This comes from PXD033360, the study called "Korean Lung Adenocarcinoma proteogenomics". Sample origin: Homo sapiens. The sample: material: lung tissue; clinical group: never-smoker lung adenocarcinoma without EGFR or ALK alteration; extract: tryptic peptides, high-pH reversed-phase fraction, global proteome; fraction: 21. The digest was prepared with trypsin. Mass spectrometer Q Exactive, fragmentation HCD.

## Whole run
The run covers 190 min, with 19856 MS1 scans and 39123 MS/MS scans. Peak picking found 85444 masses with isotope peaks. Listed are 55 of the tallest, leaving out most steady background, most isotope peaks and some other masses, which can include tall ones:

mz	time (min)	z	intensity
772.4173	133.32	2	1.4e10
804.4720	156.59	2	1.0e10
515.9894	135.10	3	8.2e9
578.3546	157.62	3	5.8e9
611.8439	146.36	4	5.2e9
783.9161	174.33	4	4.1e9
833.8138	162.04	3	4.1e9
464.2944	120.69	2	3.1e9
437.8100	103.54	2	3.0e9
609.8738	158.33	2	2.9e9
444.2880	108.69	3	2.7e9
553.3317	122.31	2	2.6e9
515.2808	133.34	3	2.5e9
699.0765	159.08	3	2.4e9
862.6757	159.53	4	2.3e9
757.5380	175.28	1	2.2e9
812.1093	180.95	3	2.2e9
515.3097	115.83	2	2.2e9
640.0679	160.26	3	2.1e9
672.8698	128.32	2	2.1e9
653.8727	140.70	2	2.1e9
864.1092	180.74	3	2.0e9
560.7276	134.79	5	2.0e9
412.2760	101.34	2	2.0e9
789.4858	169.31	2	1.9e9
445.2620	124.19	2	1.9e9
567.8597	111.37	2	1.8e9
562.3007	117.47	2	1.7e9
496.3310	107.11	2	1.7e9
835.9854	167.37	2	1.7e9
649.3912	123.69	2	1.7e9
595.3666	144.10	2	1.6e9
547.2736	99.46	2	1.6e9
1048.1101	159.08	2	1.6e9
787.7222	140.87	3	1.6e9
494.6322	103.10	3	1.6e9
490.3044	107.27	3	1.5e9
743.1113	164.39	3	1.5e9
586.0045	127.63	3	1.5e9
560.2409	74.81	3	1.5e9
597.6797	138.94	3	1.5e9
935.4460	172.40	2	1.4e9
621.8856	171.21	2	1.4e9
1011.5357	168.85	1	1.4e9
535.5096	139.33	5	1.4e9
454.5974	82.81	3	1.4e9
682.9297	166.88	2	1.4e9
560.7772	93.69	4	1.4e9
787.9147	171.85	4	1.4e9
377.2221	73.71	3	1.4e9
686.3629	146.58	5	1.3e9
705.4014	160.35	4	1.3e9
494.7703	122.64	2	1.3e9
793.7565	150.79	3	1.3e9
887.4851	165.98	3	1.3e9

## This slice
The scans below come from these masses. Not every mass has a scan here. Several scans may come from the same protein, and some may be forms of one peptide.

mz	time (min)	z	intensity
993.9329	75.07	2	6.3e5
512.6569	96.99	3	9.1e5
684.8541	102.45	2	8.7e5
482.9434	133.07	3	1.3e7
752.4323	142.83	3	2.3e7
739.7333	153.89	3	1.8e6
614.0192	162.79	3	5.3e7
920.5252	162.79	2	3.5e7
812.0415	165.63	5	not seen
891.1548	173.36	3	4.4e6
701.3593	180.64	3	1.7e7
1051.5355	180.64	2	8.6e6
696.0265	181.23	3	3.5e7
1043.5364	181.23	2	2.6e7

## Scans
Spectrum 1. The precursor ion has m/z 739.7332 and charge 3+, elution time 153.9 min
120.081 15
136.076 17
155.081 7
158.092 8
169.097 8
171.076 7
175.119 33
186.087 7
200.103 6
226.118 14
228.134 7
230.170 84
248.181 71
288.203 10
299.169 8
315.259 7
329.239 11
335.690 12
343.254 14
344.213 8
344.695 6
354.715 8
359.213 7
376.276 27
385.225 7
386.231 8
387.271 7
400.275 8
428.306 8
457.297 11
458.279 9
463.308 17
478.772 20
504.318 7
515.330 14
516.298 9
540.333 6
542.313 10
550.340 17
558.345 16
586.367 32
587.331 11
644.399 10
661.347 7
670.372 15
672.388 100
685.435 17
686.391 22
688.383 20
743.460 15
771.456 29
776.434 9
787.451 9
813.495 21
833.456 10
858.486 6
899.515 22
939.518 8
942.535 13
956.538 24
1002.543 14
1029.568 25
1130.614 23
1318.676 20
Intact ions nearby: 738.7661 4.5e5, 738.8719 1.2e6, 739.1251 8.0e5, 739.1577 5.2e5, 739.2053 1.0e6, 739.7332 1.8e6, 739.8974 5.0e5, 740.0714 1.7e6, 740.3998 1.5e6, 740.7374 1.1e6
Likeliest peptide: [TMT6plex]-IGGTNVQGMTSEQVAQVLR [firm]
From: InaD-like protein (PATJ, Q8NI35)
Annotated peaks:
120.081 15 ?
136.076 17 ?
155.081 7 ?
158.092 8 y1-NH3
169.097 8 ?
171.076 7 ?
175.119 33 y1
186.087 7 int. QG
200.103 6 int. AQ
226.118 14 ?
228.134 7 int. VQ
230.170 84 cleaved tag
248.181 71 ?
288.203 10 y2
299.169 8 int. QVA
315.259 7 a1
329.239 11 ?
335.690 12 ?
343.254 14 b1
344.213 8 ?
344.695 6 ?
354.715 8 ?
359.213 7 ?
376.276 27 ?
385.225 7 ?
386.231 8 ?
387.271 7 y3
400.275 8 b2
428.306 8 ?
457.297 11 b3
458.279 9 ?
463.308 17 ?
478.772 20 ?
504.318 7 ?
515.330 14 y4
516.298 9 ?
540.333 6 b4-H2O
542.313 10 ?
550.340 17 ?
558.345 16 b4
586.367 32 y5
587.331 11 ?
644.399 10 ?
661.347 7 ?
670.372 15 ?
672.388 100 b5
685.435 17 y6
686.391 22 ?
688.383 20 ?
743.460 15 a6
771.456 29 b6
776.434 9 ?
787.451 9 ?
813.495 21 y7
833.456 10 ?
858.486 6 ?
899.515 22 b7
939.518 8 ?
942.535 13 y8
956.538 24 b8
1002.543 14 ?
1029.568 25 y9
1130.614 23 y10
1318.676 20 y12

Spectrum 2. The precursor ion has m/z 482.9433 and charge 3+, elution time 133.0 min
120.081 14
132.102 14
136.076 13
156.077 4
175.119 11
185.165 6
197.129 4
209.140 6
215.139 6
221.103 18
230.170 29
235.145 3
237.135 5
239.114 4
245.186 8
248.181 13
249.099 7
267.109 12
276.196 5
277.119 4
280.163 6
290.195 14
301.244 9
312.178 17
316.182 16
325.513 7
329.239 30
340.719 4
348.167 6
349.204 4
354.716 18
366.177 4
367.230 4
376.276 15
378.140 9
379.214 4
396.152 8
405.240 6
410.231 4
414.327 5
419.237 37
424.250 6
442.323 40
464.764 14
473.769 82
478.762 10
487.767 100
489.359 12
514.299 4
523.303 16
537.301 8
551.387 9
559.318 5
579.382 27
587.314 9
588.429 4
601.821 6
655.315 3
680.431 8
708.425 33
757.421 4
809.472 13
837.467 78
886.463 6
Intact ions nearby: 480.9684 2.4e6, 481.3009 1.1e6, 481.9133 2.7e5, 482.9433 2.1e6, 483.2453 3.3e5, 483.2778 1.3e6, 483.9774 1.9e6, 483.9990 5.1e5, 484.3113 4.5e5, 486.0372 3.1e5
Likeliest peptide: [TMT6plex]-VLHEEHVELL [firm]
From: Biliverdin reductase A (BLVRA, P53004)
Annotated peaks:
120.081 14 ?
132.102 14 y1
136.076 13 ?
156.077 4 ?
175.119 11 ?
185.165 6 ?
197.129 4 ?
209.140 6 int. HV-CO
215.139 6 ?
221.103 18 ?
230.170 29 cleaved tag
235.145 3 ?
237.135 5 int. HV
239.114 4 int. HE-CO
245.186 8 y2
248.181 13 ?
249.099 7 int. HE-H2O
267.109 12 int. HE
276.196 5 ?
277.119 4 ?
280.163 6 ?
290.195 14 b3 2+
301.244 9 a1
312.178 17 ?
316.182 16 ?
325.513 7 ?
329.239 30 b1
340.719 4 ?
348.167 6 int. EHV-H2O
349.204 4 ?
354.716 18 b4 2+
366.177 4 int. EHV
367.230 4 ?
376.276 15 ?
378.140 9 int. HEE-H2O
379.214 4 ?
396.152 8 int. HEE
405.240 6 ?
410.231 4 b5-H2O 2+
414.327 5 a2
419.237 37 b5 2+
424.250 6 ?
442.323 40 b2
464.764 14 ?
473.769 82 ?
478.762 10 b6-H2O 2+
487.767 100 b6 2+
489.359 12 ?
514.299 4 ?
523.303 16 ?
537.301 8 b7 2+
551.387 9 a3
559.318 5 ?
579.382 27 b3
587.314 9 ?
588.429 4 ?
601.821 6 b8 2+
655.315 3 ?
680.431 8 a4
708.425 33 b4
757.421 4 ?
809.472 13 a5
837.467 78 b5
886.463 6 ?

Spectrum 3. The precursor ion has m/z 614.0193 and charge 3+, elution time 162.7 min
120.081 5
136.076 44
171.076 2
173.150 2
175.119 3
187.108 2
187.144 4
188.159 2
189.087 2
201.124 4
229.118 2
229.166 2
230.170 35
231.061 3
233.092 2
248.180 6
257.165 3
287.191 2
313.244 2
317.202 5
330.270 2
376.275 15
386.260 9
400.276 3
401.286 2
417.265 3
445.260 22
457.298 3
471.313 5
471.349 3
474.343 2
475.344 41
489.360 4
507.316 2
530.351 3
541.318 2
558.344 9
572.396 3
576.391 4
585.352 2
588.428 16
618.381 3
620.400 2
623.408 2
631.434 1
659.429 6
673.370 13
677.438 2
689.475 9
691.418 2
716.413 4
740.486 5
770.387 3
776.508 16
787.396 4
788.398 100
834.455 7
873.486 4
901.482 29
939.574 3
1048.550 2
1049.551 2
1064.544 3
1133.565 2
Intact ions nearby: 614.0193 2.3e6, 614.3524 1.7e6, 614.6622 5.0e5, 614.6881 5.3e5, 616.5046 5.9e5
Likeliest peptide: [TMT6plex]-SQIDDLYSTIK[TMT6plex]V [firm]
From: Long-chain-fatty-acid--CoA ligase 1 (ACSL1, P33121)
Annotated peaks:
120.081 5 ?
136.076 44 immonium Y
171.076 2 int. ST-H2O
173.150 2 ?
175.119 3 ?
187.108 2 ?
187.144 4 ?
188.159 2 ?
189.087 2 int. ST
201.124 4 int. ID-CO
229.118 2 int. ID
229.166 2 ?
230.170 35 cleaved tag
231.061 3 int. DD
233.092 2 ?
248.180 6 ?
257.165 3 ?
287.191 2 ?
313.244 2 ?
317.202 5 b1
330.270 2 ?
376.275 15 ?
386.260 9 ?
400.276 3 ?
401.286 2 ?
417.265 3 a2
445.260 22 b2
457.298 3 ?
471.313 5 ?
471.349 3 int. IK[TMT6plex]
474.343 2 ?
475.344 41 y2
489.360 4 ?
507.316 2 ?
530.351 3 a3
541.318 2 b3-NH3
558.344 9 b3
572.396 3 int. TIK[TMT6plex]
576.391 4 ?
585.352 2 ?
588.428 16 y3
618.381 3 ?
620.400 2 ?
623.408 2 ?
631.434 1 ?
659.429 6 int. STIK[TMT6plex]
673.370 13 b4
677.438 2 ?
689.475 9 y4
691.418 2 ?
716.413 4 ?
740.486 5 ?
770.387 3 b5-H2O
776.508 16 y5
787.396 4 ?
788.398 100 b5
834.455 7 ?
873.486 4 a6
901.482 29 b6
939.574 3 y6
1048.550 2 ?
1049.551 2 ?
1064.544 3 b7
1133.565 2 b8-H2O

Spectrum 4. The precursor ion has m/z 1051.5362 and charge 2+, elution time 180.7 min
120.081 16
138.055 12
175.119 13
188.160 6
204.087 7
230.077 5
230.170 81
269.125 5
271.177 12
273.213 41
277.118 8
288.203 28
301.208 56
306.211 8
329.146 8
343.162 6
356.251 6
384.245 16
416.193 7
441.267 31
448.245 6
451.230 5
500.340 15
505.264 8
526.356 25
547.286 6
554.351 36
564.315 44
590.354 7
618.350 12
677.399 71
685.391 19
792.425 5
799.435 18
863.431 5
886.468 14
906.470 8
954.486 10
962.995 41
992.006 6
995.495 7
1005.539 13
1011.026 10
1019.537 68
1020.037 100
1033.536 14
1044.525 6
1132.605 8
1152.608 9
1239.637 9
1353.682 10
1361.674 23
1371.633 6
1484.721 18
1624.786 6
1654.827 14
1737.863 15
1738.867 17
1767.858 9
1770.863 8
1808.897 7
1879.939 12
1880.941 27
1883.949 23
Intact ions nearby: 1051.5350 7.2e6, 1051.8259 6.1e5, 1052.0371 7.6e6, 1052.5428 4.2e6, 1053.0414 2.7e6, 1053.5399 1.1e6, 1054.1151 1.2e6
Likeliest peptide: [TMT6plex]-AM[Oxidation]GIMNSFVNDIFERI [firm]
From: Histone H2B type 1-J (H2BC11, P06899) (or a close relative)
Annotated peaks:
120.081 16 immonium F
138.055 12 ?
175.119 13 ?
188.160 6 ?
204.087 7 ?
230.077 5 ?
230.170 81 cleaved tag
269.125 5 ?
271.177 12 y2-NH3
273.213 41 a1
277.118 8 ?
288.203 28 y2
301.208 56 b1
306.211 8 ?
329.146 8 int. VND
343.162 6 int. NDI
356.251 6 ?
384.245 16 b2-CH4SO
416.193 7 int. GIMN
441.267 31 b3-CH4SO
448.245 6 b2
451.230 5 ?
500.340 15 ?
505.264 8 b3
526.356 25 ?
547.286 6 y4-NH3
554.351 36 b4-CH4SO
564.315 44 y4
590.354 7 a4
618.350 12 b4
677.399 71 y5
685.391 19 b5-CH4SO
792.425 5 y6
799.435 18 b6-CH4SO
863.431 5 b6
886.468 14 b7-CH4SO
906.470 8 y7
954.486 10 ?
962.995 41 ?
992.006 6 ?
995.495 7 ?
1005.539 13 y8
1011.026 10 ?
1019.537 68 p-CH4SO 2+
1020.037 100 p-CH4SO 2+ iso1
1033.536 14 b8-CH4SO
1044.525 6 ?
1132.605 8 b9-CH4SO
1152.608 9 y9
1239.637 9 y10
1353.682 10 y11
1361.674 23 b11-CH4SO
1371.633 6 ?
1484.721 18 y12
1624.786 6 ?
1654.827 14 y14
1737.863 15 y15-CH4SO
1738.867 17 y15-CH4SO iso1
1767.858 9 ?
1770.863 8 ?
1808.897 7 ?
1879.939 12 ?
1880.941 27 ?
1883.949 23 ?

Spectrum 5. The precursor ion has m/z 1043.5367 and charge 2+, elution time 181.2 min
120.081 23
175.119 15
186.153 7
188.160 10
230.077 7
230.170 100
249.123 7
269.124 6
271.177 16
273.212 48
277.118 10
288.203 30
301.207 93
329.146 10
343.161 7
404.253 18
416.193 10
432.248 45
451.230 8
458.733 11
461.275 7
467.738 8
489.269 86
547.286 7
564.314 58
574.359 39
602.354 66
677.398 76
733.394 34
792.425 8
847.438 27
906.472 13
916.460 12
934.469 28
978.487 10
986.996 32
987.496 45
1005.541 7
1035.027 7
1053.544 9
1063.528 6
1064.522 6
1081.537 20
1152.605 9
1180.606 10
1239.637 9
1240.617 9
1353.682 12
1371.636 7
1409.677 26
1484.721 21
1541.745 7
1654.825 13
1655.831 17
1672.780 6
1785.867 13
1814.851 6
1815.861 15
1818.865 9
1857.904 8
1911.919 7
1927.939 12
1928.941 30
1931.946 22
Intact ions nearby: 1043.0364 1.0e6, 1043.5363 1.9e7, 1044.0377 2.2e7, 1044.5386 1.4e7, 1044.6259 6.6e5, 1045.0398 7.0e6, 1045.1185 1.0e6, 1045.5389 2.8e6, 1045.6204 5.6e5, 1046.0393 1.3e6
Against scan 4, this peptide measures about 16.00 Da lighter. The peaks in common include scan 4's y6, y7, y8, y9, y10, y11, y12 and y14. Moved by the same mass: that scan's b2 to 432.248, b3 to 489.269, b4 to 602.354, b6 to 847.438.
Likeliest peptide: [TMT6plex]-AMGIMNSFVNDIFERI [firm]
From: Histone H2B type 1-J (H2BC11, P06899) (or a close relative)
Annotated peaks:
120.081 23 immonium F
175.119 15 ?
186.153 7 ?
188.160 10 ?
230.077 7 int. ND
230.170 100 cleaved tag
249.123 7 int. FE-CO
269.124 6 ?
271.177 16 y2-NH3
273.212 48 a1
277.118 10 int. FE
288.203 30 y2
301.207 93 b1
329.146 10 int. VND
343.161 7 int. NDI
404.253 18 a2
416.193 10 int. GIMN
432.248 45 b2
451.230 8 ?
458.733 11 ?
461.275 7 a3
467.738 8 ?
489.269 86 b3
547.286 7 y4-NH3
564.314 58 y4
574.359 39 a4
602.354 66 b4
677.398 76 y5
733.394 34 b5
792.425 8 y6
847.438 27 b6
906.472 13 y7
916.460 12 b7-H2O
934.469 28 b7
978.487 10 ?
986.996 32 ?
987.496 45 ?
1005.541 7 y8
1035.027 7 p-NH3 2+
1053.544 9 a8
1063.528 6 b8-H2O
1064.522 6 b8-H2O iso1
1081.537 20 b8
1152.605 9 y9
1180.606 10 b9
1239.637 9 y10
1240.617 9 ?
1353.682 12 y11
1371.636 7 ?
1409.677 26 b11
1484.721 21 y12
1541.745 7 ?
1654.825 13 y14
1655.831 17 y14 iso1
1672.780 6 ?
1785.867 13 y15
1814.851 6 ?
1815.861 15 ?
1818.865 9 ?
1857.904 8 ?
1911.919 7 ?
1927.939 12 ?
1928.941 30 ?
1931.946 22 ?

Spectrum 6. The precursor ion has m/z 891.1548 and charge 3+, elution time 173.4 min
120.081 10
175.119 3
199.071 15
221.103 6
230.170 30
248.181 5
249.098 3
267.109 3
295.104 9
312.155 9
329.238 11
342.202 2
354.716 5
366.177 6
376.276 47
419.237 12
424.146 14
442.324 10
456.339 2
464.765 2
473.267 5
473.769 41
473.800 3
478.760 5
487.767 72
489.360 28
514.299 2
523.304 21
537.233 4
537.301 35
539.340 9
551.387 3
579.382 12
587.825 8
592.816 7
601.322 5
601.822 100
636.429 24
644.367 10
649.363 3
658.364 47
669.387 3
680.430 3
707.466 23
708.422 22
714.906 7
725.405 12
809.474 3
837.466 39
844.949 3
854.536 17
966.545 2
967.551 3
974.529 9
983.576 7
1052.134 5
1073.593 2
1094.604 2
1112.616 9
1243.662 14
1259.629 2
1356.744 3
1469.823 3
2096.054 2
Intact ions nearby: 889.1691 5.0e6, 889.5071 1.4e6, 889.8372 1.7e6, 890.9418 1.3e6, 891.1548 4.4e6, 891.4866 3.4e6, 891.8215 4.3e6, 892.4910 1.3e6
Relative to scan 2, the neutral mass is about 1224.63 Da heavier. Shared peaks include scan 2's b3, b4, b4 2+, b5, b5 2+, b6 2+, b7 2+ and b8 2+. Shifted by that mass: that scan's y1 to 1356.744 (y9 here), y2 to 1469.823 (y10 here).
Likeliest peptide: [TMT6plex]-VLHEEHVELLMEEFAFLK[TMT6plex] [firm]
From: Biliverdin reductase A (BLVRA, P53004)
Annotated peaks:
120.081 10 immonium F
175.119 3 ?
199.071 15 ?
221.103 6 ?
230.170 30 cleaved tag
248.181 5 ?
249.098 3 int. HE-H2O
267.109 3 int. HE
295.104 9 ?
312.155 9 ?
329.238 11 b1
342.202 2 int. VEL
354.716 5 b4 2+
366.177 6 int. EHV
376.276 47 y1
419.237 12 b5 2+
424.146 14 ?
442.324 10 b2
456.339 2 ?
464.765 2 ?
473.267 5 ?
473.769 41 ?
473.800 3 ?
478.760 5 b6-H2O 2+
487.767 72 b6 2+
489.360 28 y2
514.299 2 ?
523.304 21 ?
537.233 4 ?
537.301 35 b7 2+
539.340 9 ?
551.387 3 a3
579.382 12 b3
587.825 8 ?
592.816 7 b8-H2O 2+
601.322 5 ?
601.822 100 b8 2+
636.429 24 y3
644.367 10 ?
649.363 3 b9-H2O 2+
658.364 47 b9 2+
669.387 3 ?
680.430 3 a4
707.466 23 y4
708.422 22 b4
714.906 7 b10 2+
725.405 12 ?
809.474 3 a5
837.466 39 b5
844.949 3 b12 2+
854.536 17 y5
966.545 2 y6-NH3
967.551 3 ?
974.529 9 b6
983.576 7 y6
1052.134 5 ?
1073.593 2 b7
1094.604 2 y7-H2O
1112.616 9 y7
1243.662 14 y8
1259.629 2 ?
1356.744 3 y9
1469.823 3 y10
2096.054 2 ?

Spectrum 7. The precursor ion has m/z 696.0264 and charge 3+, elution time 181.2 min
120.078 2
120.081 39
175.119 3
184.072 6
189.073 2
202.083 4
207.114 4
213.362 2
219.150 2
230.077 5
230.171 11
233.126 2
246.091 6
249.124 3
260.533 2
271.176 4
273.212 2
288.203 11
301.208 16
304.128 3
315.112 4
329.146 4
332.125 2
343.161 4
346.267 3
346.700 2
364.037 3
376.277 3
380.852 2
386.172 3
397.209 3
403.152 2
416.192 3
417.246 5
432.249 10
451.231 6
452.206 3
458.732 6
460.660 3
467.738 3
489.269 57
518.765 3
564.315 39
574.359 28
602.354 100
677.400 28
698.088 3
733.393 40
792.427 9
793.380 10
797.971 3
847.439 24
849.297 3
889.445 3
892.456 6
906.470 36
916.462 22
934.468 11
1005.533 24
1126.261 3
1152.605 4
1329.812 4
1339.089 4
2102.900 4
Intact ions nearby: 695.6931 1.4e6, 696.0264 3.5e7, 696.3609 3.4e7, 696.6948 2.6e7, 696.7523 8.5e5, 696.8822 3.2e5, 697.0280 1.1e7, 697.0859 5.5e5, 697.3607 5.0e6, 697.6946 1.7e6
The same neutral mass as scan 5, at another charge and at about the same time. Recurring here: scan 5's b7, y2, y4, y5, y6, y7, y8 and y9.
Likeliest peptide: [TMT6plex]-AMGIMNSFVNDIFERI [firm]
From: Histone H2B type 1-J (H2BC11, P06899) (or a close relative)
Annotated peaks:
120.078 2 ?
120.081 39 immonium F
175.119 3 ?
184.072 6 int. NS-H2O
189.073 2 ?
202.083 4 int. NS
207.114 4 ?
213.362 2 ?
219.150 2 ?
230.077 5 int. ND
230.171 11 cleaved tag
233.126 2 ?
246.091 6 int. MN
249.124 3 ?
260.533 2 ?
271.176 4 y2-NH3
273.212 2 a1
288.203 11 y2
301.208 16 b1
304.128 3 ?
315.112 4 ?
329.146 4 int. VND
332.125 2 ?
343.161 4 int. NDI
346.267 3 ?
346.700 2 ?
364.037 3 ?
376.277 3 ?
380.852 2 ?
386.172 3 ?
397.209 3 ?
403.152 2 ?
416.192 3 ?
417.246 5 y3
432.249 10 b2
451.231 6 ?
452.206 3 ?
458.732 6 ?
460.660 3 ?
467.738 3 ?
489.269 57 b3
518.765 3 ?
564.315 39 y4
574.359 28 a4
602.354 100 b4
677.400 28 y5
698.088 3 ?
733.393 40 b5
792.427 9 y6
793.380 10 ?
797.971 3 ?
847.439 24 b6
849.297 3 ?
889.445 3 y7-NH3
892.456 6 ?
906.470 36 y7
916.462 22 b7-H2O
934.468 11 b7
1005.533 24 y8
1126.261 3 ?
1152.605 4 y9
1329.812 4 ?
1339.089 4 ?
2102.900 4 ?

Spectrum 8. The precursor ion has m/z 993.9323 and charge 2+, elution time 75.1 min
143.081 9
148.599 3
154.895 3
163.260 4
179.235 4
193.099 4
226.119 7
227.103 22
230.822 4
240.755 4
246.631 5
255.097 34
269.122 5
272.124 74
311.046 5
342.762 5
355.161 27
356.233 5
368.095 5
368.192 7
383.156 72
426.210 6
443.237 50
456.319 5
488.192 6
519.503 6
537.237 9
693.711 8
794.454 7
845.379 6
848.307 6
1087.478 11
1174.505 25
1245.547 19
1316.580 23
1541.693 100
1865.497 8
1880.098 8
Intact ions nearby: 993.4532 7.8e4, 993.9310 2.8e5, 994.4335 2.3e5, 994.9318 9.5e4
Likeliest peptide: no reliable match

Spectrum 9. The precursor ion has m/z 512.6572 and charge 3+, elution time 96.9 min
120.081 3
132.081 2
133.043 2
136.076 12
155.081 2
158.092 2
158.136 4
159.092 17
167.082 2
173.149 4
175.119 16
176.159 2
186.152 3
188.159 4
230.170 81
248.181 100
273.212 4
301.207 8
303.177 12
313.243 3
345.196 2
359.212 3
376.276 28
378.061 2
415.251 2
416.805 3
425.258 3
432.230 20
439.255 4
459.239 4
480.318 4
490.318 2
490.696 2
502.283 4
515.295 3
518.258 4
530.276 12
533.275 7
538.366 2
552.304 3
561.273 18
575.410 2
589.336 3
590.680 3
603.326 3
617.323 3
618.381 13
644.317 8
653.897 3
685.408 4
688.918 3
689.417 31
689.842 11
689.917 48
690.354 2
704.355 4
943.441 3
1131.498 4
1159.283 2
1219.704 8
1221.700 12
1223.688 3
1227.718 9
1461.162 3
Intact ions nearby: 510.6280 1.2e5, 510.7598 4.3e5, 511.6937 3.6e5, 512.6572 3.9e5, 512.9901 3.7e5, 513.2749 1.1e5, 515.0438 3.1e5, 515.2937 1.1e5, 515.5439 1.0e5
Likeliest peptide: [TMT6plex]-AC[Carbamidomethyl]GVSVK[TMT6plex]K[TMT6plex] [good]
From: All-trans-retinol 13,14-reductase (RETSAT, Q6NUM9)
Annotated peaks:
120.081 3 ?
132.081 2 ?
133.043 2 immonium C(cam)
136.076 12 ?
155.081 2 ?
158.092 2 ?
158.136 4 ?
159.092 17 ?
167.082 2 ?
173.149 4 ?
175.119 16 ?
176.159 2 ?
186.152 3 ?
188.159 4 ?
230.170 81 cleaved tag
248.181 100 ?
273.212 4 a1
301.207 8 b1
303.177 12 ?
313.243 3 ?
345.196 2 ?
359.212 3 ?
376.276 28 y1
378.061 2 ?
415.251 2 ?
416.805 3 y3 2+
425.258 3 ?
432.230 20 ?
439.255 4 ?
459.239 4 ?
480.318 4 ?
490.318 2 ?
490.696 2 ?
502.283 4 ?
515.295 3 ?
518.258 4 b3
530.276 12 ?
533.275 7 ?
538.366 2 y6 2+
552.304 3 ?
561.273 18 ?
575.410 2 ?
589.336 3 a4
590.680 3 ?
603.326 3 ?
617.323 3 b4
618.381 13 y7 2+
644.317 8 ?
653.897 3 ?
685.408 4 ?
688.918 3 ?
689.417 31 ?
689.842 11 ?
689.917 48 ?
690.354 2 ?
704.355 4 b5
943.441 3 ?
1131.498 4 ?
1159.283 2 ?
1219.704 8 ?
1221.700 12 ?
1223.688 3 ?
1227.718 9 ?
1461.162 3 ?

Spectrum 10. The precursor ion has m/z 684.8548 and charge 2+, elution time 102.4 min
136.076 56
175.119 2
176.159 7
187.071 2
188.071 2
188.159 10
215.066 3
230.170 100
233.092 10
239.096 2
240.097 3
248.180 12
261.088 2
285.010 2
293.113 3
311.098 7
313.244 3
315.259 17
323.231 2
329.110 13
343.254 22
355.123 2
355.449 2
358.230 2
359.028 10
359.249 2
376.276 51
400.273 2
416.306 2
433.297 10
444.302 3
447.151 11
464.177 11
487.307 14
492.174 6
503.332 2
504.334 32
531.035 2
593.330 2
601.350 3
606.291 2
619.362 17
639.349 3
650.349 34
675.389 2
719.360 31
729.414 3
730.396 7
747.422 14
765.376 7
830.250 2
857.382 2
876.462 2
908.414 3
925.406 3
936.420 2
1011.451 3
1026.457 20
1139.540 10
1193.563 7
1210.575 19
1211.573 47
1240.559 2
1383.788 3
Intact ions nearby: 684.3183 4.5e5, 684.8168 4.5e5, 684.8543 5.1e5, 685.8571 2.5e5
Likeliest peptide: [TMT6plex]-LTC[Carbamidomethyl]DGC[Carbamidomethyl]GK[TMT6plex] [firm]
From: TNF receptor-associated factor 2 (TRAF2, Q12933)
Annotated peaks:
136.076 56 ?
175.119 2 ?
176.159 7 ?
187.071 2 ?
188.071 2 ?
188.159 10 ?
215.066 3 ?
230.170 100 cleaved tag
233.092 10 ?
239.096 2 ?
240.097 3 ?
248.180 12 ?
261.088 2 ?
285.010 2 ?
293.113 3 ?
311.098 7 ?
313.244 3 ?
315.259 17 a1
323.231 2 ?
329.110 13 ?
343.254 22 b1
355.123 2 ?
355.449 2 ?
358.230 2 ?
359.028 10 ?
359.249 2 y1-NH3
376.276 51 y1
400.273 2 ?
416.306 2 a2
433.297 10 y2
444.302 3 b2
447.151 11 ?
464.177 11 ?
487.307 14 ?
492.174 6 ?
503.332 2 ?
504.334 32 ?
531.035 2 ?
593.330 2 y3
601.350 3 ?
606.291 2 ?
619.362 17 ?
639.349 3 ?
650.349 34 y4
675.389 2 ?
719.360 31 b4
729.414 3 ?
730.396 7 ?
747.422 14 ?
765.376 7 y5
830.250 2 ?
857.382 2 ?
876.462 2 ?
908.414 3 a6
925.406 3 y6
936.420 2 b6
1011.451 3 ?
1026.457 20 y7
1139.540 10 ?
1193.563 7 ?
1210.575 19 ?
1211.573 47 ?
1240.559 2 ?
1383.788 3 ?

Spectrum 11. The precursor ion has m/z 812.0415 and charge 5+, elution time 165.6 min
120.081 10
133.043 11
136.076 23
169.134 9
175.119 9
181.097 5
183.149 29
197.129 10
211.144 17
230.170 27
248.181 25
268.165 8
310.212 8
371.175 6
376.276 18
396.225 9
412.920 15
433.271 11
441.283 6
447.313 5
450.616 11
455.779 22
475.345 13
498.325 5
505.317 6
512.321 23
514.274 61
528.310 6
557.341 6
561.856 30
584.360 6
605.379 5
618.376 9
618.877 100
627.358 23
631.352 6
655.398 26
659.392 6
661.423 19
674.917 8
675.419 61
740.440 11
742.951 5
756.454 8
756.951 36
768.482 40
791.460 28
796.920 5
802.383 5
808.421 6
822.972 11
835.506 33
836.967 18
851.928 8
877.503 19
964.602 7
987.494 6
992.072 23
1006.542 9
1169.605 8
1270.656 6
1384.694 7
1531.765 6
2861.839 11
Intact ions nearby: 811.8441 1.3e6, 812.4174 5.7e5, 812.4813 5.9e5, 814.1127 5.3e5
Likeliest peptide: [TMT6plex]-K[TMT6plex]GHELVNIYC[Carbamidomethyl]PIVVSNAGLFNTYEHLLPGNAR with an M+2 precursor [firm]
From: All-trans-retinol 13,14-reductase (RETSAT, Q6NUM9)
Annotated peaks:
120.081 10 immonium F
133.043 11 immonium C(cam)
136.076 23 immonium Y
169.134 9 ?
175.119 9 y1
181.097 5 ?
183.149 29 int. PI-CO
197.129 10 ?
211.144 17 int. PI
230.170 27 cleaved tag
248.181 25 ?
268.165 8 int. LPG
310.212 8 int. PIV
371.175 6 int. C[Carbamidomethyl]PI
376.276 18 ?
396.225 9 ?
412.920 15 b7 3+
433.271 11 ?
441.283 6 ?
447.313 5 ?
450.616 11 b8 3+
455.779 22 b4 2+
475.345 13 ?
498.325 5 ?
505.317 6 ?
512.321 23 b5 2+
514.274 61 y5
528.310 6 ?
557.341 6 ?
561.856 30 b6 2+
584.360 6 ?
605.379 5 ?
618.376 9 ?
618.877 100 b7 2+
627.358 23 y6
631.352 6 ?
655.398 26 ?
659.392 6 ?
661.423 19 ?
674.917 8 ?
675.419 61 b8 2+
740.440 11 y7
742.951 5 ?
756.454 8 ?
756.951 36 b9 2+
768.482 40 ?
791.460 28 ?
796.920 5 ?
802.383 5 ?
808.421 6 ?
822.972 11 ?
835.506 33 ?
836.967 18 b10 2+
851.928 8 ?
877.503 19 y8
964.602 7 ?
987.494 6 y18 2+
992.072 23 ?
1006.542 9 y9
1169.605 8 y10
1270.656 6 y11
1384.694 7 y12
1531.765 6 y13
2861.839 11 ?

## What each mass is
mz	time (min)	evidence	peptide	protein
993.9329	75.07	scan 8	unassigned	-
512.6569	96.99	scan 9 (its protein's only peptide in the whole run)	[TMT6plex]-AC[Carbamidomethyl]GVSVK[TMT6plex]K[TMT6plex]	RETSAT (rests on one peptide)
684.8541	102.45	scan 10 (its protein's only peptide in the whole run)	[TMT6plex]-LTC[Carbamidomethyl]DGC[Carbamidomethyl]GK[TMT6plex]	TRAF2 (rests on one peptide)
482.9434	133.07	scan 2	[TMT6plex]-VLHEEHVELL	BLVRA
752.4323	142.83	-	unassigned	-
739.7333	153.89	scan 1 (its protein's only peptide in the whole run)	[TMT6plex]-IGGTNVQGMTSEQVAQVLR	PATJ (rests on one peptide)
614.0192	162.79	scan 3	[TMT6plex]-SQIDDLYSTIK[TMT6plex]V	ACSL1
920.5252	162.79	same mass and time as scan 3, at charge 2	[TMT6plex]-SQIDDLYSTIK[TMT6plex]V	ACSL1
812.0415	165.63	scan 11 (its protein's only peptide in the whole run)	[TMT6plex]-K[TMT6plex]GHELVNIYC[Carbamidomethyl]PIVVSNAGLFNTYEHLLPGNAR with an M+2 precursor	RETSAT (rests on one peptide)
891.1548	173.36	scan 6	[TMT6plex]-VLHEEHVELLMEEFAFLK[TMT6plex]	BLVRA
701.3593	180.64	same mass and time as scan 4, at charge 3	[TMT6plex]-AM[Oxidation]GIMNSFVNDIFERI	H2BC11 (or a close relative)
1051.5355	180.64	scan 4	[TMT6plex]-AM[Oxidation]GIMNSFVNDIFERI	H2BC11 (or a close relative)
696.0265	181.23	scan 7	[TMT6plex]-AMGIMNSFVNDIFERI	H2BC11 (or a close relative)
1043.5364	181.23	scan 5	[TMT6plex]-AMGIMNSFVNDIFERI	H2BC11 (or a close relative)

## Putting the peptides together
- Scans 2 and 6: 2 peptides of Biliverdin reductase A (BLVRA, P53004). These scans cover residues 120-137 of its 296 residues.
- Scans 9 and 11: 2 peptides of All-trans-retinol 13,14-reductase (RETSAT, Q6NUM9). These scans cover residues 331-369 of its 610 residues.